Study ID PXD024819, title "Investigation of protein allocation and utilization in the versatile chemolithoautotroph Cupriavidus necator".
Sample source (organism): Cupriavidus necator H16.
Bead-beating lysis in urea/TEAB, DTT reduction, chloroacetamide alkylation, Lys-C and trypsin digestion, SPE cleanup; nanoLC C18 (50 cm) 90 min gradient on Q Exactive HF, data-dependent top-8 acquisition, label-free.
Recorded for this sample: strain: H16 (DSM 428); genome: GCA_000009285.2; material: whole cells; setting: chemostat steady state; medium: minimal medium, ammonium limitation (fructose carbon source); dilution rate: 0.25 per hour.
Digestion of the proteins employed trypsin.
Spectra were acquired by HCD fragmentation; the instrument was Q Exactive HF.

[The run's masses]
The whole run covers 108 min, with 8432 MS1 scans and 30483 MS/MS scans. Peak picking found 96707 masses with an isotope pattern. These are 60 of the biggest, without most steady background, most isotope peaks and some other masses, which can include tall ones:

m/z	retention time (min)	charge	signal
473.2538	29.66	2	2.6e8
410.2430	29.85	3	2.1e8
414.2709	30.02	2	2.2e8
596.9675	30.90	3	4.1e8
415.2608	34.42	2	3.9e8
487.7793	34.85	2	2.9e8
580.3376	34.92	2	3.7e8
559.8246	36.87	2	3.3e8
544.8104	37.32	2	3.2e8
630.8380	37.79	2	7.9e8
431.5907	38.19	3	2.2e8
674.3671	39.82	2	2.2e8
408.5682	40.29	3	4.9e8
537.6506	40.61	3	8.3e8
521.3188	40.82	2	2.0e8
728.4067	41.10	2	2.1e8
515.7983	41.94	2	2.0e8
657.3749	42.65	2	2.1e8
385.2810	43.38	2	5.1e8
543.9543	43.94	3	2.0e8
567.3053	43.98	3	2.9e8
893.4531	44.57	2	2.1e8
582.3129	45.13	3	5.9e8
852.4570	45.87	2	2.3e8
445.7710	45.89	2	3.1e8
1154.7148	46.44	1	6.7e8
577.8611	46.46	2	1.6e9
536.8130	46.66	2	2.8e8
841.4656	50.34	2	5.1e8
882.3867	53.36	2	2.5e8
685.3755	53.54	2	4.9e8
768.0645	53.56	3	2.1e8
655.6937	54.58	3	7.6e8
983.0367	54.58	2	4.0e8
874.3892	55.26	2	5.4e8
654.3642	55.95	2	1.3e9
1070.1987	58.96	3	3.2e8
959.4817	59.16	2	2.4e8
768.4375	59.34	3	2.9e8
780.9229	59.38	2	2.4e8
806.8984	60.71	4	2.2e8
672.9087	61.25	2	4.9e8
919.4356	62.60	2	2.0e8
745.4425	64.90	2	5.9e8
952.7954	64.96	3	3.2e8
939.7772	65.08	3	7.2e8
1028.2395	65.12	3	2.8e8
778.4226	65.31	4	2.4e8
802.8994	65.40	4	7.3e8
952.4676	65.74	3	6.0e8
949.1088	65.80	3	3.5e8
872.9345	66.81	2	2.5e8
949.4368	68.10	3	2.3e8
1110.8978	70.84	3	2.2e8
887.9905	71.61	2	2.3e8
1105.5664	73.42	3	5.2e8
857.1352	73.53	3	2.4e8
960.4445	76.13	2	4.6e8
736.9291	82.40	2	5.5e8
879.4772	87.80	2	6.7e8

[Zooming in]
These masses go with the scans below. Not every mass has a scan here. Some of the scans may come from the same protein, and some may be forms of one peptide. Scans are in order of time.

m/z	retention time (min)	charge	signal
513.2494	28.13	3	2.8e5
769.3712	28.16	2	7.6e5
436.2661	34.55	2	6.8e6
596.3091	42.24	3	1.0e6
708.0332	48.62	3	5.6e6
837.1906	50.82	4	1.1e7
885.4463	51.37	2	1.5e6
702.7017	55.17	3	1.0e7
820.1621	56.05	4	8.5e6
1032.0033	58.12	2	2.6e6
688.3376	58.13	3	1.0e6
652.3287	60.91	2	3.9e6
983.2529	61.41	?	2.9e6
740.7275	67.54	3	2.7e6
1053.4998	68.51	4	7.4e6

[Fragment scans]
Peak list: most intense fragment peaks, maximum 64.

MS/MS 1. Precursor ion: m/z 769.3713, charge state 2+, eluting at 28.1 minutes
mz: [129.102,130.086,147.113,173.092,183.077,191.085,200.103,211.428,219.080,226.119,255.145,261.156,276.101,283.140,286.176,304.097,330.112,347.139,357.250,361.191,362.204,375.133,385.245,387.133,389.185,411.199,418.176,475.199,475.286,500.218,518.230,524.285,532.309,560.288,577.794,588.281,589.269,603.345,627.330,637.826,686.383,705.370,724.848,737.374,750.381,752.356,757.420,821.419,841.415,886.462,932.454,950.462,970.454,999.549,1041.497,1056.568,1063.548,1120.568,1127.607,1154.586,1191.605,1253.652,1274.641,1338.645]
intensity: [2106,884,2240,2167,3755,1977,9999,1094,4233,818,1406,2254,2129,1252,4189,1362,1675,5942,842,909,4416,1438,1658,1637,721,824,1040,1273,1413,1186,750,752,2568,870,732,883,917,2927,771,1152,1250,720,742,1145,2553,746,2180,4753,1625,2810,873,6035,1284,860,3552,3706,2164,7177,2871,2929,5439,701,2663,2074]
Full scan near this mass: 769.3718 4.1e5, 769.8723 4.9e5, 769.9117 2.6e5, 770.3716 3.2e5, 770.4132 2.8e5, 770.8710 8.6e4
Match: AQM(ox)AGLEAM(ox)AGLTNK, probability 99%
Protein: Phasin (phaP2, Q7WXD2)
Ion assignments:
129.102  y1-H2O
130.086  y1-NH3
147.113  y1
183.077  b2-NH3
191.085  internal M(ox)A-CO
200.103  b2
219.080  internal M(ox)A
261.156  y2
276.101  internal QM(ox)
283.140  b3-CH4SO
330.112  b3-NH3
347.139  b3
362.204  y3
389.185  internal M(ox)AGL
411.199  b5-CH4SO
418.176  b4
475.199  b5
475.286  y4
524.285  b6-CH4SO
532.309  y5
560.288  a6
588.281  b6
603.345  y6
686.383  y7-CH4SO
724.848  y14-H2O 2+
737.374  precursor-CH4SO 2+
750.381  y7
757.420  y8-CH4SO
821.419  y8
886.462  y9-CH4SO
932.454  y9-H2O
950.462  y9
999.549  y10-CH4SO
1056.568  y11-CH4SO
1063.548  y10
1120.568  y11
1127.607  y12-CH4SO
1191.605  y12
1274.641  y13-CH4SO
1338.645  y13
Another precursor seems to contribute: TALVIAEHDNQSIK, 2+, precursor 769.91. Ions: b2 173.092, b3 286.176, b4 385.245, y7 841.415, y8 970.454, y9 1041.497, y10 1154.586, y11 1253.652

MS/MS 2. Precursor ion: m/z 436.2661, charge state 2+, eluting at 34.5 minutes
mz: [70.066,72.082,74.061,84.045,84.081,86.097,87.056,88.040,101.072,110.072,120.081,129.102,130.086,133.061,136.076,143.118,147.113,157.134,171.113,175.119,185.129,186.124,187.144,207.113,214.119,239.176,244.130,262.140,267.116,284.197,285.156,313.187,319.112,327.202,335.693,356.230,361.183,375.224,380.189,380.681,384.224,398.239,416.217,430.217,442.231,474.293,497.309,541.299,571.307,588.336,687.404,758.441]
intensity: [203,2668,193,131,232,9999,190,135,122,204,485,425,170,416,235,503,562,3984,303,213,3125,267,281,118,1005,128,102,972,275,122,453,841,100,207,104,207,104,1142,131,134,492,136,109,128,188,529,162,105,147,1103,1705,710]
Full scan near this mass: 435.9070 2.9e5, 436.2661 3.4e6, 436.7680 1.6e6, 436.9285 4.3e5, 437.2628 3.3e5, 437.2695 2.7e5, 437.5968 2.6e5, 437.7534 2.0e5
Match: LAVNVLDK, probability 99%
Protein: Beta-ketoacyl-[acyl-carrier-protein] synthase III (fabH, Q0K8L9)
Ion assignments:
72.082  imm. V
84.081  imm. K-NH3
86.097  imm. L/I
87.056  imm. N
88.040  imm. D
129.102  y1-H2O
130.086  y1-NH3
143.118  internal AV-CO
147.113  y1
157.134  a2
171.113  internal AV
185.129  b2
186.124  internal VN-CO
214.119  internal VN
244.130  y2-H2O
262.140  y2
284.197  b3
285.156  internal AVN
313.187  internal VNV
327.202  internal NVL
335.693  y6-NH3 2+
375.224  y3
384.224  internal AVNV
398.239  b4
442.231  internal NVLD
474.293  y4
497.309  b5
571.307  y5-NH3
588.336  y5
687.404  y6
758.441  y7

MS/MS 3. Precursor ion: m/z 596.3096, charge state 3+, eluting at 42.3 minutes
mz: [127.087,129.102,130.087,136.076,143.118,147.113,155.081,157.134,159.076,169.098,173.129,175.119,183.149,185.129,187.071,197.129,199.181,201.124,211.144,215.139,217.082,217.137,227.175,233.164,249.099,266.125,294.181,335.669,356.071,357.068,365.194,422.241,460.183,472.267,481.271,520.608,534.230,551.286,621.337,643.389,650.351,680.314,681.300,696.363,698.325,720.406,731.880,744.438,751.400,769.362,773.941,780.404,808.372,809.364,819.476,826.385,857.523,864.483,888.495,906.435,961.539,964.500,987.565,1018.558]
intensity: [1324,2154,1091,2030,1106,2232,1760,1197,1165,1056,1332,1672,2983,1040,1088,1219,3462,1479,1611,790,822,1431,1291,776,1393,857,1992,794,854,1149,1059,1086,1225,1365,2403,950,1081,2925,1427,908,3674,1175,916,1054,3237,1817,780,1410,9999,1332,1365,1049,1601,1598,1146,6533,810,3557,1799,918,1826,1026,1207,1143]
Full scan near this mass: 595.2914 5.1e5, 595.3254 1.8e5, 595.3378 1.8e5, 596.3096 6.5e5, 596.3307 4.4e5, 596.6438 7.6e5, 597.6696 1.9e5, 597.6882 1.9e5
Match: QHVEGFAGPLTVEQFK, probability 99%
Protein: Phosphotransferase family protein (H16_A1099, Q0KCN1)
Ion assignments:
127.087  internal GP-CO
129.102  y1-H2O
130.087  y1-NH3
147.113  y1
155.081  internal GP
159.076  internal EG-CO
173.129  internal TV-CO
183.149  internal PL-CO
187.071  internal EG
197.129  internal LT-H2O
201.124  internal TV
211.144  internal PL
215.139  internal LT
249.099  b2-NH3
266.125  b2
294.181  y2
365.194  b3
422.241  y3
472.267  y8-H2O 2+
481.271  y8 2+
534.230  b5-NH3
551.286  y4
650.351  y5
680.314  b6-H2O
681.300  b6-NH3
698.325  b6
751.400  y6
769.362  b7
808.372  b8-H2O
809.364  b8-NH3
826.385  b8
864.483  y7
961.539  y8
1018.558  y9

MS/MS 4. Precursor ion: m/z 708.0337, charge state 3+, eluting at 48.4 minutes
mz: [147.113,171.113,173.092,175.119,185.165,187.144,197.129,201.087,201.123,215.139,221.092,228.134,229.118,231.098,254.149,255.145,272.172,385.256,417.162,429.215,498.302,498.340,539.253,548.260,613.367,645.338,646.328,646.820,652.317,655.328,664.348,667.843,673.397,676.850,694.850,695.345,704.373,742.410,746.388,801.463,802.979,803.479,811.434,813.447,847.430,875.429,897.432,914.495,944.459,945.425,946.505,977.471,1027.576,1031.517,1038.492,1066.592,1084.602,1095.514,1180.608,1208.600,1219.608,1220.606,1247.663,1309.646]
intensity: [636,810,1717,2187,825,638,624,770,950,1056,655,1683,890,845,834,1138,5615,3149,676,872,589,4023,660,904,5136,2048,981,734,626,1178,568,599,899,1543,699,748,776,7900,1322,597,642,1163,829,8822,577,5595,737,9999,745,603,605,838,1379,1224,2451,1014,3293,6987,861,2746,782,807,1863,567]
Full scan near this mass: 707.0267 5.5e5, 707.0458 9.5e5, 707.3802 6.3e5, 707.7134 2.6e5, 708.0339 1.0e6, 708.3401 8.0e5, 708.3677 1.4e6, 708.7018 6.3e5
Match: IRDLM(ox)TEYGLTAEDILPR, probability 99%
Protein: H-NS histone family protein (H16_B2256, Q0JYY6)
Ion assignments:
171.113  internal GL
173.092  internal TA
175.119  y1
187.144  internal LT-CO
197.129  internal LT-H2O
201.087  internal AE
201.123  internal DL-CO
215.139  internal LT
221.092  internal YG
229.118  internal DL
231.098  internal TE
255.145  y2-NH3
272.172  y2
385.256  y3
417.162  internal TAED
429.215  b7-H2O 2+
498.302  b4
498.340  y4
539.253  b9-H2O 2+
548.260  b9 2+
613.367  y5
645.338  b5
646.328  b11-H2O 2+
655.328  b11 2+
742.410  y6
746.388  b6
811.434  b7-CH4SO
813.447  y7
847.430  a7
875.429  b7
914.495  y8
1027.576  y9
1031.517  b9-CH4SO
1038.492  b8
1066.592  y10-H2O
1084.602  y10
1095.514  b9
1180.608  a10
1208.600  b10
1247.663  y11
1309.646  b11

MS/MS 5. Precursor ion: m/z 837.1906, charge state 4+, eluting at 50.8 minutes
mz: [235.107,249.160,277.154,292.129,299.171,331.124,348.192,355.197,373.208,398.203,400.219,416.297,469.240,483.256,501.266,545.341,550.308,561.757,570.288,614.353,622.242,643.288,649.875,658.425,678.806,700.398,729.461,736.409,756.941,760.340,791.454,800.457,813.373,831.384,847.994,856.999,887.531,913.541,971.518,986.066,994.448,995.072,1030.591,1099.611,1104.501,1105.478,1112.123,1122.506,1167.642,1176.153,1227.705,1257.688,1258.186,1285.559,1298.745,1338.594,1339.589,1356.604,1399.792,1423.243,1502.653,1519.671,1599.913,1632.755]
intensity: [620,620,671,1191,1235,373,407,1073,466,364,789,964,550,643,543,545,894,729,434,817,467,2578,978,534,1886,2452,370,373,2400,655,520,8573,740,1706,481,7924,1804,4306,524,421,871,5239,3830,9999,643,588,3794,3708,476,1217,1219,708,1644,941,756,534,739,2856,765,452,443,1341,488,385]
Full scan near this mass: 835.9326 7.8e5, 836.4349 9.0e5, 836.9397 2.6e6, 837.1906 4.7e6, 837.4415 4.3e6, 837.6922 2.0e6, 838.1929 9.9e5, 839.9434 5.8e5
Match: IGQTTSGGEYQYAYLISLTAKPDGTALELRK selected as M+1, probability 99%
Protein: Lipoprotein (E6A55_11710, A0AAE6DGJ9)
Ion assignments:
235.107  internal YA
249.160  internal YL-CO
277.154  internal YL
292.129  internal YQ
299.171  b3
331.124  internal SGGE
348.192  internal AYL
373.208  internal SLTA
398.203  internal KPDG
400.219  b4
416.297  y3
483.256  b5-H2O
501.266  b5
545.341  y4
550.308  y10 2+
570.288  b6-H2O
614.353  y11 2+
649.875  y12 2+
658.425  y5
700.398  y13 2+
729.461  y6
756.941  y14 2+
791.454  y15-H2O 2+
800.457  y15 2+
813.373  b9-H2O
831.384  b9
847.994  y16-H2O 2+
856.999  y16 2+
887.531  y8
913.541  y17 2+
986.066  y18-H2O 2+
994.448  b10
995.072  y18 2+
1030.591  y19 2+
1099.611  y10
1104.501  b11-H2O
1105.478  b11-NH3
1112.123  y20 2+
1122.506  b11
1167.642  y21-NH3 2+
1176.153  y21 2+
1227.705  y11
1257.688  y22 2+
1258.186  y22 2+ iso1
1285.559  b12
1298.745  y12
1338.594  b13-H2O
1339.589  b13-NH3
1356.604  b13
1399.792  y13
1502.653  b14-NH3
1519.671  b14
1599.913  y15
1632.755  b15

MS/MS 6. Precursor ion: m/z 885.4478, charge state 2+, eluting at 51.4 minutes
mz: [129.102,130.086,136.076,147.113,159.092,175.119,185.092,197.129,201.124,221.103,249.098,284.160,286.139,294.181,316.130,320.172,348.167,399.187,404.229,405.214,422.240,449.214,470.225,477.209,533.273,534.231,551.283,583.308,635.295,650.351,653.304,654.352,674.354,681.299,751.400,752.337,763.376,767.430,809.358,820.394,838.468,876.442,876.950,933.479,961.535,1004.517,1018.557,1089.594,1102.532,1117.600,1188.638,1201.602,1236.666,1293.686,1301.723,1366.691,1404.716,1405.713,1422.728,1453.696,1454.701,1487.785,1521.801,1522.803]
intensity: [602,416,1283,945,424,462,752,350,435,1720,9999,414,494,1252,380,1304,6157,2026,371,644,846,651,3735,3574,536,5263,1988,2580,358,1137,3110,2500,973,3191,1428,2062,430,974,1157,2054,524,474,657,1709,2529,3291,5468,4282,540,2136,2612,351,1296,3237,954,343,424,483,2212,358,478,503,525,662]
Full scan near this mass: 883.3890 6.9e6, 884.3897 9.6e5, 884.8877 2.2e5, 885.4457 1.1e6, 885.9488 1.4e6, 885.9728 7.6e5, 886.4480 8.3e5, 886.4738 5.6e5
Against scan 3, this peptide measures about 17.03 Da lighter. The peaks in common include that scan's y1, y2, y3, y4, y5, y6, y8 and y9. Shifted by that mass: scan 3's b2 to 249.098, b3 to 348.167, b6 to 681.299, b7 to 752.337, b8 to 809.358.
Match: (pyro)-QHVEGFAGPLTVEQFK, probability 99%
Protein: Phosphotransferase family protein (H16_A1099, Q0KCN1)
Ion assignments:
129.102  y1-H2O
130.086  y1-NH3
147.113  y1
201.124  internal TV
221.103  a2
249.098  b2
286.139  internal VEG
294.181  y2
320.172  a3
348.167  b3
404.229  y3-H2O
405.214  y3-NH3
422.240  y3
449.214  a4
477.209  b4
533.273  y4-H2O
534.231  b5
551.283  y4
650.351  y5
653.304  a6
681.299  b6
751.400  y6
752.337  b7
809.358  b8
876.442  precursor-H2O 2+
876.950  precursor-H2O 2+ iso1
961.535  y8
1018.557  y9
1089.594  y10
1102.532  b11-H2O
1201.602  b12-H2O
1236.666  y11
1293.686  y12
1404.716  y13-H2O
1405.713  y13-H2O iso1
1422.728  y13
1521.801  y14
1522.803  y14 iso1

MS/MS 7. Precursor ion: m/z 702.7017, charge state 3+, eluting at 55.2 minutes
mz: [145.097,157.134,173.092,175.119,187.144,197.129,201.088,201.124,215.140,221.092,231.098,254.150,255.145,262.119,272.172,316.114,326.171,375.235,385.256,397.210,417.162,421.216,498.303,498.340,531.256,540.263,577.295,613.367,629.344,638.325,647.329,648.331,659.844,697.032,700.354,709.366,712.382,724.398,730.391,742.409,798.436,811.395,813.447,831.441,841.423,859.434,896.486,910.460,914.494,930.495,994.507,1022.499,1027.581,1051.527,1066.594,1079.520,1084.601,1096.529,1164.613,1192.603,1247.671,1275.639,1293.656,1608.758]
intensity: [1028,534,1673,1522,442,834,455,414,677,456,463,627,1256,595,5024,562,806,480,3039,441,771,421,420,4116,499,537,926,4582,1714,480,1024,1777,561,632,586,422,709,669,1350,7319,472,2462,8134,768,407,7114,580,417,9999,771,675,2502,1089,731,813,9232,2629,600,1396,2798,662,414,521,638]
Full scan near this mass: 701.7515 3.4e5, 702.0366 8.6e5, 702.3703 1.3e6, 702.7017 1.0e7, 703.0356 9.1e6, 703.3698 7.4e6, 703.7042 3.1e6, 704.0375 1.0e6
Relative to scan 4, this peptide measures about 16.00 Da lighter. Shared peaks include scan 4's y4, y5, y6, y7, y8, y9, y10 and y11. Moved by the same mass: that scan's b5 to 629.344, b6 to 730.391, b7 to 859.434, b8 to 1022.499, b9 to 1079.520.
Match: IRDLMTEYGLTAEDILPR, probability 99%
Protein: H-NS histone family protein (H16_B2256, Q0JYY6)
Ion assignments:
145.097  internal TA-CO
173.092  internal TA
175.119  y1
187.144  internal LT-CO
197.129  internal LT-H2O
201.088  internal AE
215.140  internal LT
221.092  internal YG
231.098  internal TE
255.145  y2-NH3
272.172  y2
316.114  internal AED
385.256  y3
417.162  internal TAED
421.216  b7-H2O 2+
498.303  b4
498.340  y4
531.256  b9-H2O 2+
540.263  b9 2+
613.367  y5
629.344  b5
638.325  b11-H2O 2+
647.329  b11 2+
697.032  precursor-NH3 3+
712.382  b6-H2O
724.398  y6-H2O
730.391  b6
742.409  y6
813.447  y7
831.441  a7
841.423  b7-H2O
859.434  b7
896.486  y8-H2O
914.494  y8
994.507  a8
1022.499  b8
1027.581  y9
1051.527  a9
1066.594  y10-H2O
1079.520  b9
1084.601  y10
1164.613  a10
1192.603  b10
1247.671  y11
1275.639  b11-H2O
1293.656  b11
1608.758  b14

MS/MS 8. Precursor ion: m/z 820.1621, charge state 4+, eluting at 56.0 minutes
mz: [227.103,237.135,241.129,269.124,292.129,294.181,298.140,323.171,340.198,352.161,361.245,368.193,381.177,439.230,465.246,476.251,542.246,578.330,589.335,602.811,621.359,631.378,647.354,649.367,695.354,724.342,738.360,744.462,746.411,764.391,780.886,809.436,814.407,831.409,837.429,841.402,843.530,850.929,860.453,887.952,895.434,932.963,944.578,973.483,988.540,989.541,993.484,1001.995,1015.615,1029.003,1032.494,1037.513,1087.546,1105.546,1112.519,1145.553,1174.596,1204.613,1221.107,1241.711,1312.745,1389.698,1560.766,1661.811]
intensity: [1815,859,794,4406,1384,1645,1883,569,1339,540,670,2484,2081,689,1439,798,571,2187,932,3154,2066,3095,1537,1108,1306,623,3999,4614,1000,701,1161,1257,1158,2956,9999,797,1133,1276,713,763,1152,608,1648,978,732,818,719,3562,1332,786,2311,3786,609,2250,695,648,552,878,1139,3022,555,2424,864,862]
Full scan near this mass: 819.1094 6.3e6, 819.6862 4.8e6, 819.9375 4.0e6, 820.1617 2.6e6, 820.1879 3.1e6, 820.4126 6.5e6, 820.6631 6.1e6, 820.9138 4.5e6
Match: HVDILC(cam)VPGNVAGGNITGNPFLHMDGQAVFK, probability 99%
Protein: Beta-ketoacyl-[acyl-carrier-protein] synthase III (fabH, Q0K8L9)
Ion assignments:
237.135  b2
269.124  internal PGN
294.181  y2
352.161  b3
368.193  internal VPGN
439.230  internal PGNVA
465.246  b4
578.330  b5
602.811  b11 2+
649.367  y6
695.354  b14 2+
738.360  b6
764.391  y7
780.886  y14 2+
809.436  a7
814.407  y24 3+
831.409  y15 2+
837.429  b7
850.929  b17-NH3 2+
887.952  b18 2+
895.434  y8
973.483  y18 2+
1001.995  y19 2+
1029.003  y20-NH3 2+
1032.494  y9
1037.513  y20 2+
1105.546  b10
1204.613  b11
1221.107  y24 2+
1389.698  b14
1560.766  y14
1661.811  y15

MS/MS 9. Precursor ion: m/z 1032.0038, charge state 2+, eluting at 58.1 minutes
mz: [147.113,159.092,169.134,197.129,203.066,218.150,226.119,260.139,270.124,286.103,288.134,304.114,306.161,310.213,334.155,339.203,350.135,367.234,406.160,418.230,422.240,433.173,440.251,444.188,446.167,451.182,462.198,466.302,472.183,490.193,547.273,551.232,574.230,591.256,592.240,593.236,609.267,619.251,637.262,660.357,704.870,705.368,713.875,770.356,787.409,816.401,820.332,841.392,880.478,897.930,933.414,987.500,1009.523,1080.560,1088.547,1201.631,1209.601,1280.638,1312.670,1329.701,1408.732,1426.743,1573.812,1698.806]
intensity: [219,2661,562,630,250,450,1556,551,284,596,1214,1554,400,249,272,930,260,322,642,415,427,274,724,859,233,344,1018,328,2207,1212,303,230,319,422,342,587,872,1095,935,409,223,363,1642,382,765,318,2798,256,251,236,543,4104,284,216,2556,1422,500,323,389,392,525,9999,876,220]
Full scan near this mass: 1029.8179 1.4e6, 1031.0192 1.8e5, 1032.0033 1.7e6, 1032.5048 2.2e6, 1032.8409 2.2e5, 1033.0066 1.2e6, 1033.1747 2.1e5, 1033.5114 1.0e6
Match: SDTWFPQLTPTELEAEAK, probability 99%
Protein: Lipoprotein (E6A55_11710, A0AAE6DGJ9)
Ion assignments:
147.113  y1
159.092  imm. W
203.066  b2
218.150  y2
226.119  internal PQ
260.139  internal TW-CO
270.124  internal TW-H2O
286.103  b3-H2O
288.134  internal TW
304.114  b3
306.161  internal WF-CO
334.155  internal WF
339.203  internal PQL
418.230  y4
440.251  internal PQLT
462.198  a4
472.183  b4-H2O
490.193  b4
547.273  y5
609.267  a5
619.251  b5-H2O
637.262  b5
660.357  y6
704.870  y13-H2O 2+
705.368  y13-NH3 2+
713.875  y13 2+
787.409  y14 2+
987.500  y9
1088.547  y10
1201.631  y11
1312.670  y12-NH3
1329.701  y12
1408.732  y13-H2O
1426.743  y13
1573.812  y14
1698.806  b15-H2O

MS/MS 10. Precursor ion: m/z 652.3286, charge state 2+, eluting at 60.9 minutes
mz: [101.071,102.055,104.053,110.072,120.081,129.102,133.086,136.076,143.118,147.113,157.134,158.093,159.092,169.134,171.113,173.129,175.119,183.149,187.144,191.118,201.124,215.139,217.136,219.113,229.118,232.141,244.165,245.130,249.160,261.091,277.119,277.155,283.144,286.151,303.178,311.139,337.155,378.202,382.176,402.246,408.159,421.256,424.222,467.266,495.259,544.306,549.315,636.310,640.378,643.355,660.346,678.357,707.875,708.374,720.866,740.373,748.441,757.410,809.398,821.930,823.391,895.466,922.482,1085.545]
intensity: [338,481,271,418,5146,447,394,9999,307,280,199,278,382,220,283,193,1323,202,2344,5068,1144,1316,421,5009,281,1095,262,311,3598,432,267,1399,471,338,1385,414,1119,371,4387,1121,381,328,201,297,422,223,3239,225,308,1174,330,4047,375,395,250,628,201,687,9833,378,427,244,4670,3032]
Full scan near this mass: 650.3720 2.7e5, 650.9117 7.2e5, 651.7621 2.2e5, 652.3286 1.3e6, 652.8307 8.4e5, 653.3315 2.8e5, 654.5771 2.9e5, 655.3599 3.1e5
Match: AFYIMEFVAGR, probability 99%
Protein: Phosphotransferase family protein (H16_A1099, Q0KCN1)
Ion assignments:
102.055  imm. E
104.053  imm. M
120.081  imm. F
136.076  imm. Y
143.118  internal VA-CO
158.093  y1-NH3
171.113  internal VA
175.119  y1
191.118  a2
217.136  internal IM-CO
219.113  b2
232.141  y2
245.130  internal IM
249.160  internal YI-CO
261.091  internal ME
277.119  internal EF
277.155  internal YI
283.144  internal FY-CO
286.151  y3-NH3
303.178  y3
311.139  internal FY
382.176  b3
402.246  y4
408.159  internal MEF
424.222  internal FYI
467.266  a4
495.259  b4
549.315  y5
660.346  y6-H2O
678.357  y6
809.398  y7
922.482  y8
1085.545  y9

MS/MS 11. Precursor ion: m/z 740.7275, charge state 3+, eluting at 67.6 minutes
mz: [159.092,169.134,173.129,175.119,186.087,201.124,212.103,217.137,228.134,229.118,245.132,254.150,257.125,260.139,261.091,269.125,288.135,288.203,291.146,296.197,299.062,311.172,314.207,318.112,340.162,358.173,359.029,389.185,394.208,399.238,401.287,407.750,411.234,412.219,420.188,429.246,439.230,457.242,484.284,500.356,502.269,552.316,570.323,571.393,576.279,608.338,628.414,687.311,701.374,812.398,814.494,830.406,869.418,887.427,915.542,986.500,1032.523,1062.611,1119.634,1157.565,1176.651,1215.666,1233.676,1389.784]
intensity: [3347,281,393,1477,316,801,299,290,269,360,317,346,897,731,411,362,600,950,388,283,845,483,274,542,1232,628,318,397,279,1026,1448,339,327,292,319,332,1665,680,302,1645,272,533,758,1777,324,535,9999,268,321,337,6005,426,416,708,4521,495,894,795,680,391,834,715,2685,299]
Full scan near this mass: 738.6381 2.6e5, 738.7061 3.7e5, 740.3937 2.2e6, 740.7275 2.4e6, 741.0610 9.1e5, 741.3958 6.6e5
Match: AGQTVLMEGVGGGFTWGAVLLR selected as M+1, probability 99%
Protein: Beta-ketoacyl-[acyl-carrier-protein] synthase III (fabH, Q0K8L9)
Ion assignments:
159.092  imm. W
173.129  internal TV-CO
175.119  y1
186.087  internal GQ
201.124  internal TV
217.137  internal LM-CO
228.134  internal GAV
245.132  internal LM
257.125  b3
260.139  internal TW-CO
261.091  internal ME
288.135  internal TW
288.203  y2
296.197  internal TVL-H2O
314.207  internal TVL
318.112  internal MEG
340.162  b4-H2O
358.173  b4
399.238  y7-NH3 2+
401.287  y3
407.750  y7 2+
429.246  a5
439.230  b5-H2O
457.242  b5
500.356  y4
552.316  b6-H2O
570.323  b6
571.393  y5
608.338  y12-H2O 2+
628.414  y6
812.398  b8-H2O
814.494  y7
830.406  b8
869.418  b9-H2O
887.427  b9
915.542  y8
986.500  b10
1062.611  y9
1119.634  y10
1157.565  b13
1176.651  y11
1215.666  y12-H2O
1233.676  y12

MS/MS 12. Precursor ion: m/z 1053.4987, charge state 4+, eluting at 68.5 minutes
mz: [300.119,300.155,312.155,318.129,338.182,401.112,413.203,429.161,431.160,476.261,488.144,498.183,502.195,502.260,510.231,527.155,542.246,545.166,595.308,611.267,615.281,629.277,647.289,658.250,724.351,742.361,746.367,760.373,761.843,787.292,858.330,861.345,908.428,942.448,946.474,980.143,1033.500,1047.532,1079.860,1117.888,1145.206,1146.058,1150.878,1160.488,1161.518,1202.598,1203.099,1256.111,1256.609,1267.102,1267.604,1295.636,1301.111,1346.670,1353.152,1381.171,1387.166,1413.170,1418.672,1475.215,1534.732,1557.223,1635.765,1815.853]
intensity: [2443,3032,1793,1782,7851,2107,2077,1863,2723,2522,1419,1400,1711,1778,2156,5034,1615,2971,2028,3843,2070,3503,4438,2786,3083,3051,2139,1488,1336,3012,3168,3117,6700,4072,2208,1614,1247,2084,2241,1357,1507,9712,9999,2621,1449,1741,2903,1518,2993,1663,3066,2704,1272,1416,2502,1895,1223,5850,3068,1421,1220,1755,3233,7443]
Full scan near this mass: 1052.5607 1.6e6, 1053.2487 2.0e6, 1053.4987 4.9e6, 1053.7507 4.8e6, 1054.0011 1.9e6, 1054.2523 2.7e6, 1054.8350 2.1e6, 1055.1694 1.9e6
Match: LSETESIPSMDALMDWLPQHIPQEDADLTSIVHGDYR selected as M+1, probability 90%
Protein: Phosphotransferase family protein (H16_A1099, Q0KCN1)
Ion assignments:
300.119  internal SET-H2O
300.155  internal DAL
312.155  b3-H2O
318.129  internal SET
338.182  y2
413.203  b4-H2O
431.160  internal PSMD
476.261  internal LPQH
502.195  internal PSMDA
510.231  y4
542.246  b5-H2O
615.281  internal PSMDAL
629.277  b6-H2O
647.289  b6
742.361  b7-H2O
760.373  b7
908.428  y16 2+
946.474  y8
1033.500  y18 2+
1146.058  y20 2+
1150.878  y30 3+
1202.598  y21 2+
1203.099  y21 2+ iso1
1295.636  y22 2+
1346.670  y12
1353.152  y23 2+
1418.672  y24 2+
1475.215  y25 2+
1815.853  y16

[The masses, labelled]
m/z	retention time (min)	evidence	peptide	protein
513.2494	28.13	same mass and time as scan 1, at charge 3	AQM(ox)AGLEAM(ox)AGLTNK	phaP2
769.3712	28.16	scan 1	AQM(ox)AGLEAM(ox)AGLTNK	phaP2
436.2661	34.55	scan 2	LAVNVLDK	fabH
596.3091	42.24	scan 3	QHVEGFAGPLTVEQFK	Phosphotransferase family protein (Q0KCN1)
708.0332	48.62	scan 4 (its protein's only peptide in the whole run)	IRDLM(ox)TEYGLTAEDILPR	H-NS histone family protein (Q0JYY6) (rests on one peptide)
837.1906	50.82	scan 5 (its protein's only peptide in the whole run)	IGQTTSGGEYQYAYLISLTAKPDGTALELRK selected as M+1	Lipoprotein (A0AAE6DGJ9) (rests on one peptide)
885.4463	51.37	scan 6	(pyro)-QHVEGFAGPLTVEQFK	Phosphotransferase family protein (Q0KCN1)
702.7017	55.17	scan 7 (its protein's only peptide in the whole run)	IRDLMTEYGLTAEDILPR	H-NS histone family protein (Q0JYY6) (rests on one peptide)
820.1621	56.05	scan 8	HVDILC(cam)VPGNVAGGNITGNPFLHMDGQAVFK	fabH
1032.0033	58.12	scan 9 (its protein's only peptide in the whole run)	SDTWFPQLTPTELEAEAK	Lipoprotein (A0AAE6DGJ9) (rests on one peptide)
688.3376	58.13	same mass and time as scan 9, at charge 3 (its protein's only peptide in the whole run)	SDTWFPQLTPTELEAEAK	Lipoprotein (A0AAE6DGJ9) (rests on one peptide)
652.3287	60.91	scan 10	AFYIMEFVAGR	Phosphotransferase family protein (Q0KCN1)
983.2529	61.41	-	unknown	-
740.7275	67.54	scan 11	AGQTVLMEGVGGGFTWGAVLLR selected as M+1	fabH
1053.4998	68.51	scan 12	LSETESIPSMDALMDWLPQHIPQEDADLTSIVHGDYR selected as M+1	Phosphotransferase family protein (Q0KCN1)

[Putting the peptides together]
- Scans 2, 8 and 11: 3 peptides of Beta-ketoacyl-[acyl-carrier-protein] synthase III (fabH, Q0K8L9). These scans cover residues 193-231 and 304-325 of its 326 residues.
- Scans 3, 6, 10 and 12: 3 peptides of Phosphotransferase family protein (H16_A1099, Q0KCN1). These scans cover residues 31-46, 115-125 and 187-223 of its 358 residues.
- Scans 5 and 9: 2 peptides of Lipoprotein (E6A55_11710, A0AAE6DGJ9). These scans cover residues 72-120 of its 126 residues.